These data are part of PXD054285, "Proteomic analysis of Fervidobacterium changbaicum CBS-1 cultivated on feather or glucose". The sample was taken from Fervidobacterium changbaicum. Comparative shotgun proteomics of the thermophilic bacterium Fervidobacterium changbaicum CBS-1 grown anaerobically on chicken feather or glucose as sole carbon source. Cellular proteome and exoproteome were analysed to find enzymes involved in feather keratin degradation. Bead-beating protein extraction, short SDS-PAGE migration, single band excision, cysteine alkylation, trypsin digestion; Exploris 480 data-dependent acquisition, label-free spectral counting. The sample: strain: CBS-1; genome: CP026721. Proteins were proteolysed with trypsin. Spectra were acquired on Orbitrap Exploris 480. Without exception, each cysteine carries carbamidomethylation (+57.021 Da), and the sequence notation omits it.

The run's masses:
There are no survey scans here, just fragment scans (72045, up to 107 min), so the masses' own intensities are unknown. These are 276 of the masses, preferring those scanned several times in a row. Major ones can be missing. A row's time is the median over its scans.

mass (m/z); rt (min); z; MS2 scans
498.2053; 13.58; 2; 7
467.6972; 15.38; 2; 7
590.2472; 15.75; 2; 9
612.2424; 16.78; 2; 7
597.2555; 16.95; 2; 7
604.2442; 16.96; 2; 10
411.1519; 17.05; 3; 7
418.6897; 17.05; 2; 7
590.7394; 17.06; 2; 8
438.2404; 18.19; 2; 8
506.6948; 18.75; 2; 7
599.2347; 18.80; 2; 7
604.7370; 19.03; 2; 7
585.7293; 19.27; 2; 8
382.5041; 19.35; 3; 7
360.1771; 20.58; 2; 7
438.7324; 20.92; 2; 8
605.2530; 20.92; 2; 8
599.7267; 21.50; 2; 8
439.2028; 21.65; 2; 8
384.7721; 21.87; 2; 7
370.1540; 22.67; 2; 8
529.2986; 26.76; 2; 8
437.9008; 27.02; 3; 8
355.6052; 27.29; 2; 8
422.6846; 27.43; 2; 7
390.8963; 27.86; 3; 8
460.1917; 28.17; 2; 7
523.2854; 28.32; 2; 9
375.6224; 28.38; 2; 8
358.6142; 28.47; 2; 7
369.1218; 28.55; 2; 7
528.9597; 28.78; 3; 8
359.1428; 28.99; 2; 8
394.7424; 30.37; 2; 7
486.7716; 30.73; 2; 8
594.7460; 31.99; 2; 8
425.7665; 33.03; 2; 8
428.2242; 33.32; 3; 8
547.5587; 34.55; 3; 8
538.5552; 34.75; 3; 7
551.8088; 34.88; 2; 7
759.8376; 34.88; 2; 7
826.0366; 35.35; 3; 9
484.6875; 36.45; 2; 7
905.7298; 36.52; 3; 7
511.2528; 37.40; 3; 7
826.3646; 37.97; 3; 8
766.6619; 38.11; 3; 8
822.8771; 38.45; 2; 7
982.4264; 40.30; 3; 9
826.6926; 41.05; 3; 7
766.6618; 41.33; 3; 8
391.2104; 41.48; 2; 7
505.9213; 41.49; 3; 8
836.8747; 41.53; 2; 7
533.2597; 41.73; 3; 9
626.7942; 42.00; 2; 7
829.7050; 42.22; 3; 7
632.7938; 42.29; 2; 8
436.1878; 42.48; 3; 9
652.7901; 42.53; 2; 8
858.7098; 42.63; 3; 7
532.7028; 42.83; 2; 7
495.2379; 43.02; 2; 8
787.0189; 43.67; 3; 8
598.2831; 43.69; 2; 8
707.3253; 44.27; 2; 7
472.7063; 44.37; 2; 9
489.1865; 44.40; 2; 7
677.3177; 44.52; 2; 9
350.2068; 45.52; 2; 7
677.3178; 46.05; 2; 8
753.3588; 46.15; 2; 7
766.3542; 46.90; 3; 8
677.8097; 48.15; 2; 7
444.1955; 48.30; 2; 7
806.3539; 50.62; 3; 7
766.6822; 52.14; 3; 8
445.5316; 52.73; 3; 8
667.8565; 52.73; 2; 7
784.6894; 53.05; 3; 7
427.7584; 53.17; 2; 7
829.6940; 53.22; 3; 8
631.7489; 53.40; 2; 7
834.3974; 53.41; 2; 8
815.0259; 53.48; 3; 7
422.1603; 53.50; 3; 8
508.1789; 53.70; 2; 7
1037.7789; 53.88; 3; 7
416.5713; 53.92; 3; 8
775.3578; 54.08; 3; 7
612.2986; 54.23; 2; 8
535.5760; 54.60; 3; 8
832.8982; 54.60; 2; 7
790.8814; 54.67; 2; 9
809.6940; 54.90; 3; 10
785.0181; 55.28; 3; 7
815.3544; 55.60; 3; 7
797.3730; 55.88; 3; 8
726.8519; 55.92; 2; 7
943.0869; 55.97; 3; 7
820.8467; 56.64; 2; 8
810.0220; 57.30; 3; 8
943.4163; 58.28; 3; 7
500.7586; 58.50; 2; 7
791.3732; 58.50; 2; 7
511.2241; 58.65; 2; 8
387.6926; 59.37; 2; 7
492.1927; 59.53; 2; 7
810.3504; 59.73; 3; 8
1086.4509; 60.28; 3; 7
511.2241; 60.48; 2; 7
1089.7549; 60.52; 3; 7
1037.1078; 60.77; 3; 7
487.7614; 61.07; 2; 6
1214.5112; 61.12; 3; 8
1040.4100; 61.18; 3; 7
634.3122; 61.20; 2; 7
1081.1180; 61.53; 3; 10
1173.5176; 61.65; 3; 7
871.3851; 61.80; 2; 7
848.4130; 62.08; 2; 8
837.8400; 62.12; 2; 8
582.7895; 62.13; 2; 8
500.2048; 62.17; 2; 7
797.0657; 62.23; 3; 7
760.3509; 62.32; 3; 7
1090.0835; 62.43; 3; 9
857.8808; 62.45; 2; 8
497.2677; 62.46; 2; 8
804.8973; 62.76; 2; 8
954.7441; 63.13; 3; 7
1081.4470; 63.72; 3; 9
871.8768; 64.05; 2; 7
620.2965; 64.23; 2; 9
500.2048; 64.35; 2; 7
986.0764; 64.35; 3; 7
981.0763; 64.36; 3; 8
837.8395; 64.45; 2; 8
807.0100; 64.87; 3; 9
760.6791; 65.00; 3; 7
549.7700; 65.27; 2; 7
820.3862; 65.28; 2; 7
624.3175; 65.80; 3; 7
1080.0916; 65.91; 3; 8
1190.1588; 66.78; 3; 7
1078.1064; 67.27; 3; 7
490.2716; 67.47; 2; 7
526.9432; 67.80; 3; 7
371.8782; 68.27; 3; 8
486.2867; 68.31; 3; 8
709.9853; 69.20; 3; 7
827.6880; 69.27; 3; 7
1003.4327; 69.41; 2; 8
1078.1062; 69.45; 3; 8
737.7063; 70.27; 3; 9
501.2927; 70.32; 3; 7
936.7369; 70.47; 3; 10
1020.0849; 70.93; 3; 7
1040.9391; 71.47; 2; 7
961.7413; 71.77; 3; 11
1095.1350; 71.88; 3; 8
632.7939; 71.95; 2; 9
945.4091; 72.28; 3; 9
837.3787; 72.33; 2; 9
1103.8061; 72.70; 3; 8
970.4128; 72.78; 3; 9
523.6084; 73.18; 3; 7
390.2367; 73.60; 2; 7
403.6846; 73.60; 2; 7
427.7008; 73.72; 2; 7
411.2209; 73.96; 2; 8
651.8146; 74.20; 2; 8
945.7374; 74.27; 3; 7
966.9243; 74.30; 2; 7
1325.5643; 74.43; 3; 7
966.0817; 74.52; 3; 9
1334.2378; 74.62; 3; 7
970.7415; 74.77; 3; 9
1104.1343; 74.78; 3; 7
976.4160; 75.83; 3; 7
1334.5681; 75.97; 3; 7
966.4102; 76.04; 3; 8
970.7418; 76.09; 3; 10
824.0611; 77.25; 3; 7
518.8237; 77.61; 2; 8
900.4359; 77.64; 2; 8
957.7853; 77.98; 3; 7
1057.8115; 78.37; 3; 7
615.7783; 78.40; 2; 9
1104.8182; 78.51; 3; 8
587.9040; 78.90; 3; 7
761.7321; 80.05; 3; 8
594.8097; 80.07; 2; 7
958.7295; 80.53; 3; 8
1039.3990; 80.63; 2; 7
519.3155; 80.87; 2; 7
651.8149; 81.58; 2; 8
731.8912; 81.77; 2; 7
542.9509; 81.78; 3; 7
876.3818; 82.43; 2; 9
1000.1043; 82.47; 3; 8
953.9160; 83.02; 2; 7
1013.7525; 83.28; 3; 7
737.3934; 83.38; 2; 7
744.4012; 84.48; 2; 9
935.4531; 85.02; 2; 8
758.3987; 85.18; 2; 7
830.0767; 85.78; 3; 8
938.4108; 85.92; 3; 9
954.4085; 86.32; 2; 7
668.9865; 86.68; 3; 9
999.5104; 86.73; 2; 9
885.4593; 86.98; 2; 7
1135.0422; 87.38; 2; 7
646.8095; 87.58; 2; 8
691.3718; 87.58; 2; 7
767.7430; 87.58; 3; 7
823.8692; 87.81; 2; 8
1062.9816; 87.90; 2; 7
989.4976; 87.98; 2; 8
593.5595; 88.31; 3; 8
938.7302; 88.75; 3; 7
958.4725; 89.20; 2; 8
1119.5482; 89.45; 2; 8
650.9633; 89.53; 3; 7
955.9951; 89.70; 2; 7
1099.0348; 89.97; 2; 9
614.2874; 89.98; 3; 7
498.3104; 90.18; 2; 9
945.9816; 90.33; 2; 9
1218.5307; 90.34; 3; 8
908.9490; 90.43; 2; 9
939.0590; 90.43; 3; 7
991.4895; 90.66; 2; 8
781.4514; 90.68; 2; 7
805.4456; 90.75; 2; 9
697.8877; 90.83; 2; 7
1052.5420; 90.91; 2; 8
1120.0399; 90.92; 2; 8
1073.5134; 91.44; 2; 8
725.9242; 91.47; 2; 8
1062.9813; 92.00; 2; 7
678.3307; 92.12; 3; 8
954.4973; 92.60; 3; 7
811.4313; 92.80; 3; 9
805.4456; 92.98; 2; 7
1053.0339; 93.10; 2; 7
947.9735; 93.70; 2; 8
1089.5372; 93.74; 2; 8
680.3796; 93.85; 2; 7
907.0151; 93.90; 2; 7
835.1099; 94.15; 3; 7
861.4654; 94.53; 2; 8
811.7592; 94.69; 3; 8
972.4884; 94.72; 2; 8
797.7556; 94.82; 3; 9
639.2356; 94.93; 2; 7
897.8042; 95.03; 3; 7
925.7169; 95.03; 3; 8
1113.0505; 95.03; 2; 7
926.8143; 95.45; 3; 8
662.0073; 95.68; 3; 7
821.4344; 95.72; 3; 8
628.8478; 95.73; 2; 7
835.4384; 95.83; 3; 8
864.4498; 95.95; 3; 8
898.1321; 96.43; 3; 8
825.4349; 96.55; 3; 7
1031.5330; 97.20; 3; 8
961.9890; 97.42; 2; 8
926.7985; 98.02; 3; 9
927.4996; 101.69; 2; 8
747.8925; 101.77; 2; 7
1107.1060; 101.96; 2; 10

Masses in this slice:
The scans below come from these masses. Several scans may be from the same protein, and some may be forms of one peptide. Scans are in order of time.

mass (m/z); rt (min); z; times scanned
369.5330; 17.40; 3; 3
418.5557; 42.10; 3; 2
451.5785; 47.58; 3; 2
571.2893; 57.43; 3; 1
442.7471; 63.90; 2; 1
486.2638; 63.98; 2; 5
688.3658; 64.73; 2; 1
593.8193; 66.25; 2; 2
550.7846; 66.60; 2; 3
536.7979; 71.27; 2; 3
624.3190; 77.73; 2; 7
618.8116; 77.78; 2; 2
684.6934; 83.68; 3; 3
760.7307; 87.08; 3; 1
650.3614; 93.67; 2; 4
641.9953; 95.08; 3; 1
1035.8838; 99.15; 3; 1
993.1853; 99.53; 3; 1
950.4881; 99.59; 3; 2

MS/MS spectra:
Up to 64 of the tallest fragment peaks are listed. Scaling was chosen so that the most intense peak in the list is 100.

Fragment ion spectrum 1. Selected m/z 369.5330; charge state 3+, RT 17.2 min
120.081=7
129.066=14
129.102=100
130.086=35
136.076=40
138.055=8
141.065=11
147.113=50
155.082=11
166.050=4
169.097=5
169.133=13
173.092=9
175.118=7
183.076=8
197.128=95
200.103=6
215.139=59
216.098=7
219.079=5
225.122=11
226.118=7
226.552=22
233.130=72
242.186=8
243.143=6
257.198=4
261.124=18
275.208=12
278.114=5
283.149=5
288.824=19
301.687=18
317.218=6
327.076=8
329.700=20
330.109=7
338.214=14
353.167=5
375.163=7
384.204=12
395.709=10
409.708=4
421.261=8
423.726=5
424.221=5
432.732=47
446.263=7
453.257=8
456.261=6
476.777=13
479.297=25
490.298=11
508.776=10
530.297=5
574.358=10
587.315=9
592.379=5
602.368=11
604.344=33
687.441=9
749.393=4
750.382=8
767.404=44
Putative IDs: {"ELPYNTNKK": 0.99}
Protein: Peptidase S8 (CBS1_04240, A0ABX5QRB4)
Ion assignments:
* 129.102 = y1-H2O
* 215.139 = a2
* 147.113 = y1
* 432.732 = y7^2
* 767.404 = y6
* 136.076 = Y immonium
* 130.086 = y1-NH3
* 604.344 = y5
* 288.824 = y7^3
* 384.204 = y6^2
* 275.208 = y2
* 490.298 = y4
* 225.122 = b2-H2O
* 587.315 = y5-NH3
* 750.382 = y6-NH3
* 424.221 = y7-NH3^2
* 423.726 = y7-H2O^2
* 749.393 = y6-H2O
* 257.198 = y2-H2O

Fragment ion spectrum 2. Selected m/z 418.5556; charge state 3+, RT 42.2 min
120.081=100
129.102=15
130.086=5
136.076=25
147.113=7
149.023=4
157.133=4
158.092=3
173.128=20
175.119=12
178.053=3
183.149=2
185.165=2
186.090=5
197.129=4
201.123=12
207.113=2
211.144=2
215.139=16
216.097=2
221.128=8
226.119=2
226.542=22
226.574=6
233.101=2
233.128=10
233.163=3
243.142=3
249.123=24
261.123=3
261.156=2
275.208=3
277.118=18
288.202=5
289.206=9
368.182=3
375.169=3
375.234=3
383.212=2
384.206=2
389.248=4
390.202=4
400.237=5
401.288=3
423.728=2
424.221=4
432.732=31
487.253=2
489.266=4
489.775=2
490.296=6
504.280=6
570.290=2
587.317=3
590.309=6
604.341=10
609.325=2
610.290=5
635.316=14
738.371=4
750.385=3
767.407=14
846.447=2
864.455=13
Relative to scan 1, this peptide measures about 147.07 Da heavier. The peaks in common include scan 1's y1, y2, y4, y5, y6, y6^2 and y7^2.
Putative IDs: {"FELPYNTNKK": 0.99}
Protein: Peptidase S8 (CBS1_04240, A0ABX5QRB4)
Ion assignments:
* 120.081 = F immonium
* 432.732 = y7^2
* 136.076 = Y immonium
* 249.123 = a2
* 277.118 = b2
* 129.102 = y1-H2O
* 767.407 = y6
* 864.455 = y7
* 233.128 = int PY-CO
* 604.341 = y5
* 147.113 = y1
* 490.296 = y4
* 130.086 = y1-NH3
* 424.221 = y7-NH3^2
* 390.202 = b3
* 389.248 = y3
* 587.317 = y5-NH3
* 261.123 = int PY
* 750.385 = y6-NH3
* 275.208 = y2
* 423.728 = y7-H2O^2
* 384.206 = y6^2
* 846.447 = y7-H2O
* 211.144 = int LP
* 183.149 = int LP-CO
* 216.097 = int NT
* 487.253 = b4

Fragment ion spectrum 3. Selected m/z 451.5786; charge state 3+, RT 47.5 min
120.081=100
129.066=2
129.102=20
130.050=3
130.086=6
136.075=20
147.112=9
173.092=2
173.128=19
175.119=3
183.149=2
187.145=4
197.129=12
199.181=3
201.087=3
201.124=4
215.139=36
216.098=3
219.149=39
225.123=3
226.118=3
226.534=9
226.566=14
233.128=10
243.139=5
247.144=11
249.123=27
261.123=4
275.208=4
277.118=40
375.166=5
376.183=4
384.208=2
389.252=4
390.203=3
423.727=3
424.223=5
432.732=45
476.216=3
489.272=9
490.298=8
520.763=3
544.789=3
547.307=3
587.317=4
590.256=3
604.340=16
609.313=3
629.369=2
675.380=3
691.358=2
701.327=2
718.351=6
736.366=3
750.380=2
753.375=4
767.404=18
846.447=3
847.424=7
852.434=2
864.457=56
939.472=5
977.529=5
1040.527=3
Against scan 2, the neutral mass is about 99.07 Da heavier. Shared peaks include scan 2's y2, y3, y4, y5, y6, y6^2, y7 and y7^2. Moved by the same mass: that scan's b2 to 376.183 (b3 here), b3 to 489.272 (b4 here).
Putative IDs: {"VFELPYNTNKK": 0.99}
Protein: Peptidase S8 (CBS1_04240, A0ABX5QRB4)
Ion assignments:
* 120.081 = F immonium
* 864.457 = y7
* 432.732 = y7^2
* 277.118 = int FE
* 219.149 = a2
* 249.123 = int FE-CO
* 136.075 = Y immonium
* 129.102 = y1-H2O
* 767.404 = y6
* 604.340 = y5
* 247.144 = b2
* 233.128 = int PY-CO
* 147.112 = y1
* 489.272 = b4
* 490.298 = y4
* 847.424 = y7-NH3
* 130.086 = y1-NH3
* 718.351 = int PYNTNK
* 424.223 = y7-NH3^2
* 977.529 = y8
* 375.166 = int PYN
* 275.208 = y2
* 389.252 = y3
* 376.183 = b3
* 587.317 = y5-NH3
* 261.123 = int PY
* 216.098 = int NT
* 423.727 = y7-H2O^2
* 544.789 = y9-H2O^2
* 476.216 = int PYNT
* 846.447 = y7-H2O
* 390.203 = int FEL
* 590.256 = int PYNTN
* 750.380 = y6-NH3
* 384.208 = y6^2

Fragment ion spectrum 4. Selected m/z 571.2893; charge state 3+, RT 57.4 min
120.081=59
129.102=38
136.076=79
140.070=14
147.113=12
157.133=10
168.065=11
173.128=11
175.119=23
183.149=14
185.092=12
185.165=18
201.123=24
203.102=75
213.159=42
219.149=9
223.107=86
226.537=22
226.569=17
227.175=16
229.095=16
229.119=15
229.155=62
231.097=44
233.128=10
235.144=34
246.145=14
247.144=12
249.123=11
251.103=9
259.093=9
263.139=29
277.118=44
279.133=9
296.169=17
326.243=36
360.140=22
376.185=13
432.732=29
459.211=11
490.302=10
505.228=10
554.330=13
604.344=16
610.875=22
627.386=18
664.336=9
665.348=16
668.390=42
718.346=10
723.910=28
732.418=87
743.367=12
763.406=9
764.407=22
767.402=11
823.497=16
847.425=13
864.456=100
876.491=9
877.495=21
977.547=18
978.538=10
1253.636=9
Against scan 3, this peptide measures about 359.13 Da heavier. Recurring here: scan 3's y1, y4, y5, y6, y7, y7^2 and y8.
Putative IDs: {"TEEVFELPYNTNKK": 0.99}
Protein: Peptidase S8 (CBS1_04240, A0ABX5QRB4)
Ion assignments:
* 864.456 = y7
* 136.076 = Y immonium
* 203.102 = a2
* 120.081 = F immonium
* 231.097 = b2
* 129.102 = y1-H2O
* 432.732 = y7^2
* 360.140 = b3
* 977.547 = y8
* 604.344 = y5
* 376.185 = int EVF
* 847.425 = y7-NH3
* 147.113 = y1
* 459.211 = b4
* 767.402 = y6
* 505.228 = int EEVF
* 490.302 = y4
* 1253.636 = y10

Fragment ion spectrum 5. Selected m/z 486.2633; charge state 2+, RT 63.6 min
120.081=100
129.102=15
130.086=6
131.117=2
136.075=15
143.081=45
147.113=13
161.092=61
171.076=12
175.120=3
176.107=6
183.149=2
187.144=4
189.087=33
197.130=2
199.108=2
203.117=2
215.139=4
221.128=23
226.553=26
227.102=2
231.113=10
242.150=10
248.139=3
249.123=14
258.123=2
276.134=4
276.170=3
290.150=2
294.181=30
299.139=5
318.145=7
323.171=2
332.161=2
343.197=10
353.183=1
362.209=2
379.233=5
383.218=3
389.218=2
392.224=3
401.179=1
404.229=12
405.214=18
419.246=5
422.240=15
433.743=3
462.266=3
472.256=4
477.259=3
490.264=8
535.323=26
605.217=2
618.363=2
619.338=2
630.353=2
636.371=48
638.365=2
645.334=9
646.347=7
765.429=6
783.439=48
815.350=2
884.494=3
Putative IDs: {"STFTLQFK": 0.99}
Protein: Peptidase S8 (CBS1_04240, A0ABX5QRB4)
Ion assignments:
* 120.081 = F immonium
* 161.092 = a2
* 636.371 = y5
* 783.439 = y6
* 189.087 = b2
* 294.181 = y2
* 535.323 = y4
* 221.128 = int TF-CO
* 405.214 = y3-NH3
* 422.240 = y3
* 129.102 = y1-H2O
* 249.123 = int TF
* 147.113 = y1
* 404.229 = y3-H2O
* 171.076 = b2-H2O
* 231.113 = int TF-H2O
* 242.150 = int LQ
* 343.197 = int TLQ
* 490.264 = int FTLQ
* 318.145 = b3-H2O
* 130.086 = y1-NH3
* 765.429 = y6-H2O
* 215.139 = int TL
* 187.144 = int TL-CO
* 276.134 = int QF
* 276.170 = y2-H2O
* 884.494 = y7
* 433.743 = y7-H2O^2
* 248.139 = int QF-CO
* 477.259 = precursor-H2O^2
* 392.224 = y6^2
* 383.218 = y6-H2O^2
* 389.218 = int LQF
* 618.363 = y5-H2O
* 197.130 = int TL-H2O
* 362.209 = int FTL

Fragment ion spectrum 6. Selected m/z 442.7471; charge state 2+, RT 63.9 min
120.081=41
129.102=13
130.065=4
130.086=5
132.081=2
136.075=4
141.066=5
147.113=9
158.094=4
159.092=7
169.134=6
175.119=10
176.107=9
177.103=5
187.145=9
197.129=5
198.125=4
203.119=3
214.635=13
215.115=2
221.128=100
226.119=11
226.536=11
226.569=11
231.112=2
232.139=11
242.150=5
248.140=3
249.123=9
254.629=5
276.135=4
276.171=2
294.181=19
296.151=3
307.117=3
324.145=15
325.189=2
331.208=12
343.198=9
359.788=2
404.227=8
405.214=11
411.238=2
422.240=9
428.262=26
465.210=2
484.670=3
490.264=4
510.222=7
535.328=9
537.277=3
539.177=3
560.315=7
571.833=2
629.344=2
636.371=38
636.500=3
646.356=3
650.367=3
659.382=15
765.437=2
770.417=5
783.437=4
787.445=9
Compared with scan 5, the neutral mass is about 87.03 Da lighter. Recurring here: that scan's y1, y2, y3, y4, y5 and y6.
Putative IDs: {"TFTLQFK": 0.99}
Protein: Peptidase S8 (CBS1_04240, A0ABX5QRB4)
Ion assignments:
* 221.128 = a2
* 120.081 = F immonium
* 636.371 = y5
* 294.181 = y2
* 129.102 = y1-H2O
* 405.214 = y3-NH3
* 422.240 = y3
* 249.123 = b2
* 535.328 = y4
* 343.198 = int TLQ
* 147.113 = y1
* 404.227 = y3-H2O
* 130.086 = y1-NH3
* 242.150 = int LQ
* 783.437 = y6
* 276.135 = int QF
* 490.264 = int FTLQ
* 248.140 = int QF-CO
* 231.112 = b2-H2O
* 276.171 = y2-H2O
* 325.189 = int TLQ-H2O

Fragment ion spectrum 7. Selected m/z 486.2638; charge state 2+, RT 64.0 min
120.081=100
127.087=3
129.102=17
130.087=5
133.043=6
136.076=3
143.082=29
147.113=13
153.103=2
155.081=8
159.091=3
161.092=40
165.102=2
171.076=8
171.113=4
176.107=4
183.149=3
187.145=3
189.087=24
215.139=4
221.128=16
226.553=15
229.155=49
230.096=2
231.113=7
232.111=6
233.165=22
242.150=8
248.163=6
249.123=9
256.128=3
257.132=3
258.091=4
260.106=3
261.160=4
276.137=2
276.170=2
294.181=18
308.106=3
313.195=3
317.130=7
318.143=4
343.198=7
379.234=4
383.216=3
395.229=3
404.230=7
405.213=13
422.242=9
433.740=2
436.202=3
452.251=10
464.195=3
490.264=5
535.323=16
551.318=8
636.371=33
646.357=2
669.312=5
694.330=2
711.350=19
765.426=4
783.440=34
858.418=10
Same precursor as scan 5 and at about the same time. Shared peaks include that scan's b2, y1, y2, y3, y4, y5 and y6.
Putative IDs: {"STFTLQFK": 0.99}
Protein: Peptidase S8 (CBS1_04240, A0ABX5QRB4)
Ion assignments:
* 120.081 = F immonium
* 161.092 = a2
* 783.440 = y6
* 636.371 = y5
* 189.087 = b2
* 294.181 = y2
* 129.102 = y1-H2O
* 535.323 = y4
* 221.128 = int TF-CO
* 147.113 = y1
* 405.213 = y3-NH3
* 249.123 = int TF
* 422.242 = y3
* 242.150 = int LQ
* 171.076 = b2-H2O
* 404.230 = y3-H2O
* 231.113 = int TF-H2O
* 343.198 = int TLQ
* 130.087 = y1-NH3
* 490.264 = int FTLQ
* 318.143 = b3-H2O
* 765.426 = y6-H2O
* 215.139 = int TL
* 383.216 = y6-H2O^2
* 187.145 = int TL-CO
* 433.740 = y7-H2O^2
* 276.170 = y2-H2O

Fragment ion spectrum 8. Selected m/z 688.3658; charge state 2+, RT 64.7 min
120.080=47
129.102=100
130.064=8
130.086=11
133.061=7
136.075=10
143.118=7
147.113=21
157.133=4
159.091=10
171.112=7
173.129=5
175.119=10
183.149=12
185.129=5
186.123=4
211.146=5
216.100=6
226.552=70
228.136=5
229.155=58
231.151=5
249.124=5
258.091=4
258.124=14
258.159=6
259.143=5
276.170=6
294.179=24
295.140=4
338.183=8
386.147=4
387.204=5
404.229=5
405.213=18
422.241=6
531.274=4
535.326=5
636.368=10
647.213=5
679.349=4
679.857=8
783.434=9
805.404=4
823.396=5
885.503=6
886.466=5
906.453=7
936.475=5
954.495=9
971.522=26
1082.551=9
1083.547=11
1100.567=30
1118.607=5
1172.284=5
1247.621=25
Compared with scan 7, the neutral mass is about 404.20 Da heavier. The peaks in common include that scan's y1, y2, y3, y4, y5 and y6.
Putative IDs: {"KFESTFTLQFK": 0.99}
Protein: Peptidase S8 (CBS1_04240, A0ABX5QRB4)
Ion assignments:
* 129.102 = y1-H2O
* 120.080 = F immonium
* 1100.567 = y9
* 971.522 = y8
* 1247.621 = y10
* 294.179 = y2
* 147.113 = y1
* 405.213 = b3
* 1083.547 = y9-NH3
* 130.086 = y1-NH3
* 636.368 = y5
* 1082.551 = b9
* 954.495 = b8
* 783.434 = y6
* 679.857 = precursor-NH3^2
* 422.241 = y3
* 258.159 = b2-H2O
* 276.170 = b2
* 535.326 = y4
* 249.124 = int TF
* 387.204 = b3-H2O
* 404.229 = y3-H2O
* 936.475 = b8-H2O
* 259.143 = b2-NH3
* 823.396 = b7-H2O
* 679.349 = precursor-H2O^2

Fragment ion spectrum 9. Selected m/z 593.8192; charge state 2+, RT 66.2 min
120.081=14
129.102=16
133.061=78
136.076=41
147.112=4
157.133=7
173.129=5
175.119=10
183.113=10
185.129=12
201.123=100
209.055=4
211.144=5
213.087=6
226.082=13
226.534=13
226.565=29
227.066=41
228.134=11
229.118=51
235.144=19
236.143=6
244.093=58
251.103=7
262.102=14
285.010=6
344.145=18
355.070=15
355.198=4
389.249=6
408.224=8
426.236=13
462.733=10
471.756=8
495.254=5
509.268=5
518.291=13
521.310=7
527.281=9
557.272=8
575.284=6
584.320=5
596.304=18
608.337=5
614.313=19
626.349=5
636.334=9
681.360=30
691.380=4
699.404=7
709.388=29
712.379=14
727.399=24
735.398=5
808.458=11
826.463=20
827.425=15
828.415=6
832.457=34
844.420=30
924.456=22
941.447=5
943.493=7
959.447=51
Putative IDs: {"TPLSGASIVVEN": 0.99}
Protein: Peptidase S8 (CBS1_04240, A0ABX5QRB4)
Ion assignments:
* 133.061 = y1
* 244.093 = y2-H2O
* 709.388 = b8-H2O
* 727.399 = b8
* 826.463 = b9
* 614.313 = b7
* 596.304 = b7-H2O
* 344.145 = y3-NH3
* 262.102 = y2
* 426.236 = int PLSGA
* 808.458 = b9-H2O
* 527.281 = b6
* 699.404 = a8
* 509.268 = b6-H2O
* 355.198 = int PLSG

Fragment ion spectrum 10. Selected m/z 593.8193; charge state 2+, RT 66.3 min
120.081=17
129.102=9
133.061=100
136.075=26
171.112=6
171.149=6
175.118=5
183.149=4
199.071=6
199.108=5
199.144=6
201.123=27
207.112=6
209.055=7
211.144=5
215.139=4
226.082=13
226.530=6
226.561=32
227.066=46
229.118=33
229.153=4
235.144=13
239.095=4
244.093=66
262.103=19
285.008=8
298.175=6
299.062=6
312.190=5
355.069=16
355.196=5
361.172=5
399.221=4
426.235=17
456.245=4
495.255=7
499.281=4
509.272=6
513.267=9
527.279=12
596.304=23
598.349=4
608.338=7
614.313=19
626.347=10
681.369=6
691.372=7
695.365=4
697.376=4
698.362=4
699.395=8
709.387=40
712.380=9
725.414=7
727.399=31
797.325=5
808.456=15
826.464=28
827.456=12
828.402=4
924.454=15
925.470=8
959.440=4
The same precursor as scan 9 and at about the same time. Recurring here: scan 9's b6, b7, b8, b9, y1 and y2.
Putative IDs: {"TPLSGASIVVEN": 0.99}
Protein: Peptidase S8 (CBS1_04240, A0ABX5QRB4)
Ion assignments:
* 133.061 = y1
* 244.093 = y2-H2O
* 709.387 = b8-H2O
* 229.118 = int VE
* 727.399 = b8
* 826.464 = b9
* 201.123 = int LS
* 596.304 = b7-H2O
* 262.103 = y2
* 614.313 = b7
* 426.235 = int PLSGA
* 808.456 = b9-H2O
* 527.279 = b6
* 513.267 = int PLSGAS
* 298.175 = int PLS
* 171.149 = int VV-CO
* 199.144 = int VV
* 509.272 = b6-H2O
* 171.112 = a2
* 355.196 = int PLSG
* 312.190 = b3
* 199.108 = b2
* 361.172 = y3
* 211.144 = int PL
* 183.149 = int PL-CO
* 456.245 = b5
* 399.221 = b4

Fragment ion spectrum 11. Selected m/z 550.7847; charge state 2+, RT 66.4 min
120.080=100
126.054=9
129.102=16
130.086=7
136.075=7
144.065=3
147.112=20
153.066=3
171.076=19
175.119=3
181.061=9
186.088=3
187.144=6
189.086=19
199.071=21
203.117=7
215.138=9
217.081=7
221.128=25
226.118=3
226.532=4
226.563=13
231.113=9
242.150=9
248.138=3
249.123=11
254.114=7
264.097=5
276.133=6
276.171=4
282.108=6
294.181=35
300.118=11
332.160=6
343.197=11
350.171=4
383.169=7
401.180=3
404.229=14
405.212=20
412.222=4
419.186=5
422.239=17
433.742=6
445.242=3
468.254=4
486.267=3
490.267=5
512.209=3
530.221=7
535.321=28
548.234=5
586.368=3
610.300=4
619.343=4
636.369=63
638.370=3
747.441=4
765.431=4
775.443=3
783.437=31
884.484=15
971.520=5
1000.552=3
Compared with scan 7, this peptide measures about 129.04 Da heavier. Recurring here: scan 7's y1, y2, y3, y4, y5 and y6.
Putative IDs: {"ESTFTLQFK": 0.99}
Protein: Peptidase S8 (CBS1_04240, A0ABX5QRB4)
Ion assignments:
* 120.080 = F immonium
* 636.369 = y5
* 294.181 = y2
* 783.437 = y6
* 535.321 = y4
* 221.128 = int TF-CO
* 199.071 = b2-H2O
* 405.212 = y3-NH3
* 147.112 = y1
* 189.086 = a2
* 422.239 = y3
* 129.102 = y1-H2O
* 884.484 = y7
* 404.229 = y3-H2O
* 343.197 = int TLQ
* 249.123 = int TF
* 300.118 = b3-H2O
* 242.150 = int LQ
* 215.138 = int TL
* 231.113 = int TF-H2O
* 130.086 = y1-NH3
* 217.081 = b2
* 433.742 = y7-H2O^2
* 332.160 = int TFT-H2O
* 187.144 = int TL-CO
* 276.133 = int QF
* 490.267 = int FTLQ
* 548.234 = b5-H2O
* 971.520 = y8
* 276.171 = y2-H2O
* 350.171 = int TFT
* 619.343 = y5-NH3
* 765.431 = y6-H2O
* 248.138 = int QF-CO
* 486.267 = y8^2

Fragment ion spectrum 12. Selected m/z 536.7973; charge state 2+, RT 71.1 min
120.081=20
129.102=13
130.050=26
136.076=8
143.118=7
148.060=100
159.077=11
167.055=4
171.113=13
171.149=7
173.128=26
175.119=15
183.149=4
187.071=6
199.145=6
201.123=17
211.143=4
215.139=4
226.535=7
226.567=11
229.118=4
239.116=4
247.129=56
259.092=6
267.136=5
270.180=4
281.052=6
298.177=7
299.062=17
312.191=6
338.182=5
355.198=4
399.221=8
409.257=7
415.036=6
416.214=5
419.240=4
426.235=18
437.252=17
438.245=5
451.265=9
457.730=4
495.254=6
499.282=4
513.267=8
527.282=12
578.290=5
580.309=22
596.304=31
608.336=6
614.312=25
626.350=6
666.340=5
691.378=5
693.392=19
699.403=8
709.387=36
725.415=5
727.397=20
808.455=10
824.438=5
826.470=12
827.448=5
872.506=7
Relative to scan 9, the neutral mass is about 114.04 Da lighter. Shared peaks include that scan's b6, b7, b8 and b9. Shifted by that mass: scan 9's y2 to 148.060 (y1 here).
Putative IDs: {"TPLSGASIVVE": 0.99}
Protein: Peptidase S8 (CBS1_04240, A0ABX5QRB4)
Ion assignments:
* 148.060 = y1
* 247.129 = y2
* 709.387 = b8-H2O
* 596.304 = b7-H2O
* 130.050 = y1-H2O
* 173.128 = int LS-CO
* 614.312 = b7
* 727.397 = b8
* 426.235 = int PLSGA
* 201.123 = int LS
* 171.113 = a2
* 826.470 = b9
* 527.282 = b6
* 159.077 = int AS
* 808.455 = b9-H2O
* 513.267 = int PLSGAS
* 399.221 = b4
* 699.403 = a8
* 171.149 = int VV-CO
* 298.177 = int PLS
* 312.191 = b3
* 199.145 = int VV
* 355.198 = int PLSG
* 183.149 = int PL-CO
* 229.118 = y2-H2O
* 211.143 = int PL

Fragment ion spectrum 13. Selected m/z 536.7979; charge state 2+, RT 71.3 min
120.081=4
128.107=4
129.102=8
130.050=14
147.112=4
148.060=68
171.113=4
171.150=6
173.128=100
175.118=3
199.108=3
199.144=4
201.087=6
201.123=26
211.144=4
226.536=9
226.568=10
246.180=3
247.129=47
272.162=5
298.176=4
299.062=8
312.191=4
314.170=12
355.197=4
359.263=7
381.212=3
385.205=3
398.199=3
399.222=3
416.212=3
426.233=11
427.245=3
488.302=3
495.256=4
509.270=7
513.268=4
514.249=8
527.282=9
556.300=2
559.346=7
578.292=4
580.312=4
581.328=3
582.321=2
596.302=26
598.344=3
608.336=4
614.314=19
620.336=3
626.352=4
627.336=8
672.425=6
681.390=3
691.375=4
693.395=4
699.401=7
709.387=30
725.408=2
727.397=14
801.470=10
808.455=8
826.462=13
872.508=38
The same precursor as scan 12 and at about the same time. Shared peaks include that scan's b3, b4, b6, b7, b8, b9, y1 and y2.
Putative IDs: {"TPLSGASIVVE": 0.99}
Protein: Peptidase S8 (CBS1_04240, A0ABX5QRB4)
Ion assignments:
* 173.128 = int LS-CO
* 148.060 = y1
* 247.129 = y2
* 709.387 = b8-H2O
* 201.123 = int LS
* 596.302 = b7-H2O
* 614.314 = b7
* 727.397 = b8
* 130.050 = y1-H2O
* 826.462 = b9
* 426.233 = int PLSGA
* 527.282 = b6
* 808.455 = b9-H2O
* 699.401 = a8
* 509.270 = b6-H2O
* 171.150 = int VV-CO
* 272.162 = int ASI
* 199.144 = int VV
* 298.176 = int PLS
* 513.268 = int PLSGAS
* 211.144 = int PL
* 355.197 = int PLSG
* 171.113 = a2
* 312.191 = b3
* 399.222 = b4
* 199.108 = b2
* 381.212 = b4-H2O

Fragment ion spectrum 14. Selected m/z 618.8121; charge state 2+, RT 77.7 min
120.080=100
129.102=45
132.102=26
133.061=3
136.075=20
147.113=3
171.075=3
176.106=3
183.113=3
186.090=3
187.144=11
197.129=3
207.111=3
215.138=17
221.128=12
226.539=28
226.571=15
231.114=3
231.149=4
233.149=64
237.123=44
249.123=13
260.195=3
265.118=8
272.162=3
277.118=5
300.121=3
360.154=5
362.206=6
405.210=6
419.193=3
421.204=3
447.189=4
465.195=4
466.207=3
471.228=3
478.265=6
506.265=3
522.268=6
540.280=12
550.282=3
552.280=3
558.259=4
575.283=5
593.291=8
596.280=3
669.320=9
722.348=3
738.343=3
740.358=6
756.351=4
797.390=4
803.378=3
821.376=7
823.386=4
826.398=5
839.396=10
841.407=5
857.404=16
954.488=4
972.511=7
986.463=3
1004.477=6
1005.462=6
Putative IDs: {"TYKFESTFTL": 0.99}
Protein: Peptidase S8 (CBS1_04240, A0ABX5QRB4)
Ion assignments:
* 120.080 = F immonium
* 233.149 = y2
* 237.123 = a2
* 132.102 = y1
* 136.075 = Y immonium
* 215.138 = y2-H2O
* 857.404 = b7
* 249.123 = int TF
* 540.280 = b4
* 221.128 = int TF-CO
* 839.396 = b7-H2O
* 669.320 = b5
* 265.118 = b2
* 972.511 = y8
* 522.268 = b4-H2O
* 362.206 = y3-H2O
* 405.210 = int KFE
* 1004.477 = b8
* 826.398 = y7-H2O
* 277.118 = int FE
* 756.351 = b6
* 465.195 = int FEST
* 954.488 = y8-H2O
* 231.114 = int TF-H2O
* 986.463 = b8-H2O
* 550.282 = y5-H2O
* 738.343 = b6-H2O

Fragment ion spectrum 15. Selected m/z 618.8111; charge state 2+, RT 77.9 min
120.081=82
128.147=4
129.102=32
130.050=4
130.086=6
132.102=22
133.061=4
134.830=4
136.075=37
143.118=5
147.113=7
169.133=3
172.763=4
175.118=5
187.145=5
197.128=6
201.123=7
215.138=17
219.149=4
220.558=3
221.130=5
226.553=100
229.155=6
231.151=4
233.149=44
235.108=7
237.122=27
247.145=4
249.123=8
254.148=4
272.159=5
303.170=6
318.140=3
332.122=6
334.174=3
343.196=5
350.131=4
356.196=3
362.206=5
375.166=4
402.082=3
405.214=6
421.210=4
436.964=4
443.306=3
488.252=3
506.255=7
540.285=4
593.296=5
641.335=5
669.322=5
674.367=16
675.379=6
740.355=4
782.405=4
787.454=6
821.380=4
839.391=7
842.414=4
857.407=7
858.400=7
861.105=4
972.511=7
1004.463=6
Same precursor as scan 14 and at about the same time. The peaks in common include scan 14's b4, b5, b7, b8, y1, y2 and y8.
Putative IDs: {"TYKFESTFTL": 0.99}
Protein: Peptidase S8 (CBS1_04240, A0ABX5QRB4)
Ion assignments:
* 120.081 = F immonium
* 233.149 = y2
* 136.075 = Y immonium
* 237.122 = a2
* 132.102 = y1
* 215.138 = y2-H2O
* 249.123 = int TF
* 839.391 = b7-H2O
* 972.511 = y8
* 857.407 = b7
* 1004.463 = b8
* 405.214 = int KFE
* 669.322 = b5
* 221.130 = int TF-CO
* 362.206 = y3-H2O
* 540.285 = b4

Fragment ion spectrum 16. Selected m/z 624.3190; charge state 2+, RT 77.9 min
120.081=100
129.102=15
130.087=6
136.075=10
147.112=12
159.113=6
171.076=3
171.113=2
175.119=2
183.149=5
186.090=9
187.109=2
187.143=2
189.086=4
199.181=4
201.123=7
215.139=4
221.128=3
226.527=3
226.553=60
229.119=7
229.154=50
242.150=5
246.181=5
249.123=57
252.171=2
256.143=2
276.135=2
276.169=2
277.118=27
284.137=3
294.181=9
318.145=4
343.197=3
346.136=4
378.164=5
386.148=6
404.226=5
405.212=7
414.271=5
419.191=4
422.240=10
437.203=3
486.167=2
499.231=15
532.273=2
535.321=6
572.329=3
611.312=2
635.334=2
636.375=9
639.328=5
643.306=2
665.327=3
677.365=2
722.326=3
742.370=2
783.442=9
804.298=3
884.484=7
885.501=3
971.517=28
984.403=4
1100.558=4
Compared with scan 8, the neutral mass is about 128.09 Da lighter. Shared peaks include scan 8's y1, y2, y3, y4, y5, y6, y8 and y9. Moved by the same mass: that scan's b3 to 277.118 (b2 here).
Putative IDs: {"FESTFTLQFK": 0.99}
Protein: Peptidase S8 (CBS1_04240, A0ABX5QRB4)
Ion assignments:
* 120.081 = F immonium
* 249.123 = a2
* 971.517 = y8
* 277.118 = b2
* 129.102 = y1-H2O
* 147.112 = y1
* 422.240 = y3
* 636.375 = y5
* 783.442 = y6
* 294.181 = y2
* 405.212 = y3-NH3
* 884.484 = y7
* 535.321 = y4
* 130.087 = y1-NH3
* 242.150 = int LQ
* 404.226 = y3-H2O
* 189.086 = int ST
* 1100.558 = y9
* 215.139 = int TL
* 346.136 = b3-H2O
* 343.197 = int TLQ
* 171.076 = int ST-H2O
* 437.203 = int STFT
* 276.135 = int QF
* 276.169 = y2-H2O
* 187.143 = int TL-CO

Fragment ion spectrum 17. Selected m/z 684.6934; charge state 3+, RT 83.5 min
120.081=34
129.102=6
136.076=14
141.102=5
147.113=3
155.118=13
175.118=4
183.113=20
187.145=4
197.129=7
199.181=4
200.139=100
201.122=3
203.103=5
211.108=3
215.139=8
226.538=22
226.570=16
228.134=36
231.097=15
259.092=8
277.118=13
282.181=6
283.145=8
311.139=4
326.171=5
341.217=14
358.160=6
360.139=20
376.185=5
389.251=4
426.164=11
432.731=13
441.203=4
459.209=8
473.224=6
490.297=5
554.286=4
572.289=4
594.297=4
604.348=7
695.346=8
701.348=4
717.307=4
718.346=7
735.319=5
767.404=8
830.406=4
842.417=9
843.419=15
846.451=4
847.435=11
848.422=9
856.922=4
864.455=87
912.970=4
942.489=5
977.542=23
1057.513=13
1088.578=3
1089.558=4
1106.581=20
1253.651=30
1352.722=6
Relative to scan 4, the neutral mass is about 340.21 Da heavier. Shared peaks include scan 4's y1, y4, y6, y7, y7^2, y8 and y10.
Putative IDs: {"NLLTEEVFELPYNTNKK": 0.99}
Protein: Peptidase S8 (CBS1_04240, A0ABX5QRB4)
Ion assignments:
* 200.139 = a2
* 864.455 = y7
* 228.134 = b2
* 120.081 = F immonium
* 1253.651 = y10
* 977.542 = y8
* 1106.581 = y9
* 360.139 = int TEE
* 231.097 = int TE
* 341.217 = b3
* 136.076 = Y immonium
* 432.731 = y7^2
* 277.118 = int FE
* 1057.513 = b9-H2O
* 847.435 = y7-NH3
* 259.092 = int EE
* 767.404 = y6
* 459.209 = int TEEV
* 215.139 = int LT
* 718.346 = int PYNTNK
* 197.129 = int LT-H2O
* 129.102 = y1-H2O
* 1352.722 = y11
* 358.160 = int EEV
* 473.224 = int LTEE
* 203.103 = int TE-CO
* 490.297 = y4
* 376.185 = int EVF
* 554.286 = b5-NH3
* 846.451 = y7-H2O
* 912.970 = y15^2
* 187.145 = int LT-CO
* 389.251 = y3
* 1089.558 = y9-NH3
* 147.113 = y1
* 1088.578 = y9-H2O
* 211.108 = b2-NH3

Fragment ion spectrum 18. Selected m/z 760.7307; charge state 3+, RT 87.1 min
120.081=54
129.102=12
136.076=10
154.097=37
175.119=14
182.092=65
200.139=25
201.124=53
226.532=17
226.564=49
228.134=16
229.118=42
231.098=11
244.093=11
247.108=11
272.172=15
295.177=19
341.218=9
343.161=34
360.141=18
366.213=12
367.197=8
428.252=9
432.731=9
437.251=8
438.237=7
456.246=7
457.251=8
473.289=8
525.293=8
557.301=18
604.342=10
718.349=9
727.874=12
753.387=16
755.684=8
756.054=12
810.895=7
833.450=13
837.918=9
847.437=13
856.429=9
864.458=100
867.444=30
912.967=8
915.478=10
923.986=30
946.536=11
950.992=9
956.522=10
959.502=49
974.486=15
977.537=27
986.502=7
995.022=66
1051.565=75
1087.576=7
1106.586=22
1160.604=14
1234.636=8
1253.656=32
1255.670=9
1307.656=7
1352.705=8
Against scan 17, this peptide measures about 228.11 Da heavier. The peaks in common include that scan's y7, y7^2, y8, y9, y10 and y15^2. Moved by the same mass: that scan's b2 to 456.246 (b4 here).
Putative IDs: {"VENLLTEEVFELPYNTNKK": 0.99}
Protein: Peptidase S8 (CBS1_04240, A0ABX5QRB4)
Ion assignments:
* 864.458 = y7
* 120.081 = F immonium
* 201.124 = a2
* 229.118 = b2
* 343.161 = b3
* 1253.656 = y10
* 977.537 = y8
* 1106.586 = y9
* 360.141 = int TEE
* 847.437 = y7-NH3
* 129.102 = y1-H2O
* 136.076 = Y immonium
* 604.342 = y5
* 432.731 = y7^2
* 428.252 = a4
* 856.429 = y14^2
* 341.218 = int NLL
* 718.349 = int PYNTNK
* 912.967 = y15^2
* 438.237 = b4-H2O
* 456.246 = b4

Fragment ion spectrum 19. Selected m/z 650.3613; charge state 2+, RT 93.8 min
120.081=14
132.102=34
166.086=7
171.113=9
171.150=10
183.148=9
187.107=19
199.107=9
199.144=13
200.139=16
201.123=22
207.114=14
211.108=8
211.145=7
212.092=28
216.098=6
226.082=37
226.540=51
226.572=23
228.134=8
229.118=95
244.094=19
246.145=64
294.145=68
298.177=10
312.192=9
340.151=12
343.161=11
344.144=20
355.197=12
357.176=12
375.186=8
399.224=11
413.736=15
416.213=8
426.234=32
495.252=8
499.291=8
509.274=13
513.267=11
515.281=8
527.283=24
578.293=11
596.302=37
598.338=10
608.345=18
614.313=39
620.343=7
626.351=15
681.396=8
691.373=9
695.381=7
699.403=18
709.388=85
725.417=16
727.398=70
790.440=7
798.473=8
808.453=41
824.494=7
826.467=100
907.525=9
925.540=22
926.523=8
Compared with scan 10, the neutral mass is about 113.08 Da heavier. Recurring here: that scan's b2, b3, b4, b6, b7, b8 and b9. Moved by the same mass: that scan's y1 to 246.145 (y2 here), y2 to 375.186 (y3 here).
Putative IDs: {"TPLSGASIVVENL": 0.99}
Protein: Peptidase S8 (CBS1_04240, A0ABX5QRB4)
Ion assignments:
* 826.467 = b9
* 229.118 = y2-NH3
* 709.388 = b8-H2O
* 727.398 = b8
* 246.145 = y2
* 808.453 = b9-H2O
* 614.313 = b7
* 596.302 = b7-H2O
* 226.082 = int EN-H2O
* 132.102 = y1
* 426.234 = int PLSGA
* 527.283 = b6
* 201.123 = int LS
* 925.540 = b10
* 244.094 = int EN
* 699.403 = a8
* 199.144 = int VV
* 509.274 = b6-H2O
* 357.176 = y3-H2O
* 355.197 = int PLSG
* 399.224 = b4
* 343.161 = int VEN
* 513.267 = int PLSGAS
* 171.150 = int VV-CO
* 298.177 = int PLS
* 183.148 = int PL-CO
* 199.107 = b2
* 171.113 = a2
* 907.525 = b10-H2O
* 312.192 = b3
* 375.186 = y3
* 499.291 = a6
* 228.134 = y2-H2O
* 798.473 = a9
* 211.145 = int PL
* 216.098 = int SGA

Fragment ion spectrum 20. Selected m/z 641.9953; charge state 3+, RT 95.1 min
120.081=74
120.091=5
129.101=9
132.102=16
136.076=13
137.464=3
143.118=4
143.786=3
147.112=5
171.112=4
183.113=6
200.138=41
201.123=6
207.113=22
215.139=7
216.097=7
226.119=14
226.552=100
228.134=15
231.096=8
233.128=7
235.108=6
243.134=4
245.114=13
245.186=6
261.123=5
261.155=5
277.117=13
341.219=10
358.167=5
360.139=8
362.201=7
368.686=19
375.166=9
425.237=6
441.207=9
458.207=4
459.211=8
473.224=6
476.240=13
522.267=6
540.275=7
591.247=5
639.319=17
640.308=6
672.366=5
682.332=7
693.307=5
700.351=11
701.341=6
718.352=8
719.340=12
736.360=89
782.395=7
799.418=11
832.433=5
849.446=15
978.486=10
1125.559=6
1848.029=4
Relative to scan 17, this peptide measures about 128.09 Da lighter. The peaks in common include that scan's b2, b3 and y1. Moved by the same mass, divided by the ion's charge: scan 17's y3 to 261.155 (y2 here), y4 to 362.201 (y3 here), y6 to 639.319 (y5 here), y7 to 736.360 (y6 here), y7^2 to 368.686 (y6^2 here).
Putative IDs: {"NLLTEEVFELPYNTNK": 0.99}
Protein: Peptidase S8 (CBS1_04240, A0ABX5QRB4)
Ion assignments:
* 736.360 = y6
* 120.081 = F immonium
* 200.138 = a2
* 368.686 = y6^2
* 639.319 = y5
* 849.446 = y7
* 228.134 = b2
* 136.076 = Y immonium
* 476.240 = y4
* 277.117 = int FE
* 719.340 = y6-NH3
* 799.418 = b7
* 700.351 = b6
* 341.219 = b3
* 978.486 = y8
* 375.166 = int PYN
* 129.101 = y1-H2O
* 718.352 = y6-H2O
* 360.139 = int TEE
* 231.096 = int TE
* 459.211 = y4-NH3
* 233.128 = int PY-CO
* 215.139 = int LT
* 782.395 = b7-NH3
* 362.201 = y3
* 682.332 = b6-H2O
* 216.097 = int NT
* 1125.559 = y9
* 425.237 = b4-NH3
* 473.224 = int LTEE
* 261.155 = y2
* 261.123 = int PY
* 832.433 = y7-NH3
* 147.112 = y1
* 243.134 = int EL

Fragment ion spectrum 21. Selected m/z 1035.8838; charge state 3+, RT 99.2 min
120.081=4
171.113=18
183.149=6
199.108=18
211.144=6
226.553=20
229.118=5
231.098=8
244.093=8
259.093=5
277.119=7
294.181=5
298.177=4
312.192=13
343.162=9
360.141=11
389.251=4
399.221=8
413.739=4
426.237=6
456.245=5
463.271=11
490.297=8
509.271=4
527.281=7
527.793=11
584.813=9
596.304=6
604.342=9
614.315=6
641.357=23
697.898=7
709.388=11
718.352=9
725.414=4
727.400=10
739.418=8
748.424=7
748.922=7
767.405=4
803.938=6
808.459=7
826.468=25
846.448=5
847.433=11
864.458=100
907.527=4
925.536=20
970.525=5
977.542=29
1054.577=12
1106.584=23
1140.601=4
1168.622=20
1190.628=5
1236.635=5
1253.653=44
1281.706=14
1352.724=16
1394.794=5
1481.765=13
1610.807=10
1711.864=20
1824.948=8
Putative IDs: {"PTLSGASIVVENLLTEEVFELPYNTNKK": 0.45, "TPLSGASIVVENLLTEEVFELPYNTNKK": 0.30}
Ion assignments, assuming the first:
* 864.458 = y7
* 1253.653 = y10
* 977.542 = y8
* 826.468 = b9
* 1106.584 = y9
* 1711.864 = y14
* 1168.622 = b12
* 925.536 = b10
* 199.108 = b2
* 171.113 = a2
* 1352.724 = y11
* 1281.706 = b13
* 312.192 = b3
* 1481.765 = y12
* 1054.577 = b11
* 360.141 = int TEE
* 709.388 = b8-H2O
* 847.433 = y7-NH3
* 727.400 = b8
* 1610.807 = y13
* 604.342 = y5
* 718.352 = int PYNTNK
* 343.162 = int VEN
* 399.221 = b4
* 244.093 = int EN
* 231.098 = int TE
* 490.297 = y4
* 1824.948 = y15
* 527.281 = b6
* 808.459 = b9-H2O
* 277.119 = int FE
* 614.315 = b7
* 183.149 = int LP-CO
* 211.144 = int LP
* 596.304 = b7-H2O
* 456.245 = b5
* 259.093 = int EE
* 294.181 = b3-H2O
* 1394.794 = b14
* 1236.635 = y10-NH3
* 229.118 = int VE
* 846.448 = y7-H2O
* 389.251 = y3
* 1140.601 = y19^2
* 120.081 = F immonium
* 767.405 = y6
* 509.271 = b6-H2O
* 907.527 = b10-H2O

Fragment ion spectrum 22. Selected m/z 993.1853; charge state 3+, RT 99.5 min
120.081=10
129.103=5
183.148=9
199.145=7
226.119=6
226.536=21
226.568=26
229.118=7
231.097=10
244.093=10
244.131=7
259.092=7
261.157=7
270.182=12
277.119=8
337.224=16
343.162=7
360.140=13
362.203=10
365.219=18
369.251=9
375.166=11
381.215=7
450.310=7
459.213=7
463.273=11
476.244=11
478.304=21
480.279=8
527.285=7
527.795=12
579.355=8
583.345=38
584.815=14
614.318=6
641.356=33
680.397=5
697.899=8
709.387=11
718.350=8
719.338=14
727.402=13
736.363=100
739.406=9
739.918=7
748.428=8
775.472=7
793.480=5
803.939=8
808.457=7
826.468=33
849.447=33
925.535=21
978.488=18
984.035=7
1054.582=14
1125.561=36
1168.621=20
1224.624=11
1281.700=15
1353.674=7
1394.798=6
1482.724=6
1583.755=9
Compared with scan 20, the neutral mass is about 1053.57 Da heavier. The peaks in common include scan 20's y2, y3, y4, y6, y7, y8 and y9. Shifted by that mass: scan 20's b2 to 1281.700 (b13 here), b3 to 1394.798 (b14 here).
Putative IDs: {"TPLSGASIVVENLLTEEVFELPYNTNK": 0.95}
Protein: Peptidase S8 (CBS1_04240, A0ABX5QRB4)
Ion assignments:
* 736.363 = y6
* 1125.561 = y9
* 849.447 = y7
* 826.468 = b9
* 925.535 = b10
* 1168.621 = b12
* 978.488 = y8
* 1281.700 = b13
* 719.338 = y6-NH3
* 1054.582 = b11
* 727.402 = b8
* 360.140 = int TEE
* 476.244 = y4
* 1224.624 = y10
* 709.387 = b8-H2O
* 375.166 = int PYN
* 120.081 = F immonium
* 362.203 = y3
* 244.093 = int EN
* 231.097 = int TE
* 1583.755 = y13
* 277.119 = int FE
* 718.350 = y6-H2O
* 259.092 = int EE
* 261.157 = y2
* 229.118 = int VE
* 808.457 = b9-H2O
* 1353.674 = y11
* 199.145 = int VV
* 381.215 = b4-H2O
* 343.162 = int VEN
* 527.285 = b6
* 244.131 = y2-NH3
* 459.213 = y4-NH3
* 1394.798 = b14
* 614.318 = b7
* 1482.724 = y12
* 129.103 = y1-H2O

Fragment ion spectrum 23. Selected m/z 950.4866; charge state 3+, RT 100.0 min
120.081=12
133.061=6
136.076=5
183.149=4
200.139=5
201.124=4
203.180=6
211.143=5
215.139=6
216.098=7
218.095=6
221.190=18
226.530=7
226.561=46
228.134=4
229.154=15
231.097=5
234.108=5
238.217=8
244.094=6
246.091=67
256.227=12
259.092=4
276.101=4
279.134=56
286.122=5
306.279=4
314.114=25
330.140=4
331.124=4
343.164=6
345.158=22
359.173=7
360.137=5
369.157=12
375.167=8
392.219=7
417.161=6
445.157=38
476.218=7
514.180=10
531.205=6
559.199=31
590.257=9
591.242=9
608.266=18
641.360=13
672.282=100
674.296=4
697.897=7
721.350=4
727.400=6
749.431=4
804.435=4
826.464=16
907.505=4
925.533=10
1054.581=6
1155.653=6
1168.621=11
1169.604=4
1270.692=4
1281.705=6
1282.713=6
Compared with scan 22, the neutral mass is about 128.10 Da lighter. Shared peaks include that scan's b8, b9, b10, b11, b12 and b13. Moved by the same mass: that scan's y2 to 133.061 (y1 here), y3 to 234.108 (y2 here), y6 to 608.266 (y5 here), y7 to 721.350 (y6 here).
Putative IDs: {"TPLSGASIVVENLLTEEVFELPYNTN": 0.90}
Protein: Peptidase S8 (CBS1_04240, A0ABX5QRB4)
Ion assignments:
* 608.266 = y5
* 826.464 = b9
* 120.081 = F immonium
* 1168.621 = b12
* 925.533 = b10
* 590.257 = y5-H2O
* 591.242 = y5-NH3
* 216.098 = y2-H2O
* 727.400 = b8
* 1282.713 = b13 M+1
* 1281.705 = b13
* 1054.581 = b11
* 133.061 = y1
* 234.108 = y2
* 136.076 = Y immonium
* 330.140 = y3-H2O
* 331.124 = y3-NH3
* 721.350 = y6

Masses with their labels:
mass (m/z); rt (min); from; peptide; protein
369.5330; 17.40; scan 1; ELPYNTNKK; Peptidase S8 (A0ABX5QRB4)
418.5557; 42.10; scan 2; FELPYNTNKK; Peptidase S8 (A0ABX5QRB4)
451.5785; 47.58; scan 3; VFELPYNTNKK; Peptidase S8 (A0ABX5QRB4)
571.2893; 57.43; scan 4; TEEVFELPYNTNKK; Peptidase S8 (A0ABX5QRB4)
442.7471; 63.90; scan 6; TFTLQFK; Peptidase S8 (A0ABX5QRB4)
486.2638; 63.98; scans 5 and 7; STFTLQFK; Peptidase S8 (A0ABX5QRB4)
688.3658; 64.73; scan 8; KFESTFTLQFK; Peptidase S8 (A0ABX5QRB4)
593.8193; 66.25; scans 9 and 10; TPLSGASIVVEN; Peptidase S8 (A0ABX5QRB4)
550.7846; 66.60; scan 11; ESTFTLQFK; Peptidase S8 (A0ABX5QRB4)
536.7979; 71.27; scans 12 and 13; TPLSGASIVVE; Peptidase S8 (A0ABX5QRB4)
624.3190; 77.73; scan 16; FESTFTLQFK; Peptidase S8 (A0ABX5QRB4)
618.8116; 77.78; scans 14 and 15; TYKFESTFTL; Peptidase S8 (A0ABX5QRB4)
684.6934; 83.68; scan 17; NLLTEEVFELPYNTNKK; Peptidase S8 (A0ABX5QRB4)
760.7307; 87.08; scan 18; VENLLTEEVFELPYNTNKK; Peptidase S8 (A0ABX5QRB4)
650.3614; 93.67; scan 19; TPLSGASIVVENL; Peptidase S8 (A0ABX5QRB4)
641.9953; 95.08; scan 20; NLLTEEVFELPYNTNK; Peptidase S8 (A0ABX5QRB4)
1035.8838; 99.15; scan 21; PTLSGASIVVENLLTEEVFELPYNTNKK (only a guess); -
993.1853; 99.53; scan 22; TPLSGASIVVENLLTEEVFELPYNTNK; Peptidase S8 (A0ABX5QRB4)
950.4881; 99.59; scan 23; TPLSGASIVVENLLTEEVFELPYNTN; Peptidase S8 (A0ABX5QRB4)

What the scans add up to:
- Scans 1, 2, 3, 4, 5, 6, 7, 8, 9, 10, 11, 12, 13, 14, 15, 16, 17, 18, 19, 20, 22 and 23: 18 peptides of Peptidase S8 (CBS1_04240, A0ABX5QRB4). These scans cover residues 569-609 of its 686 residues.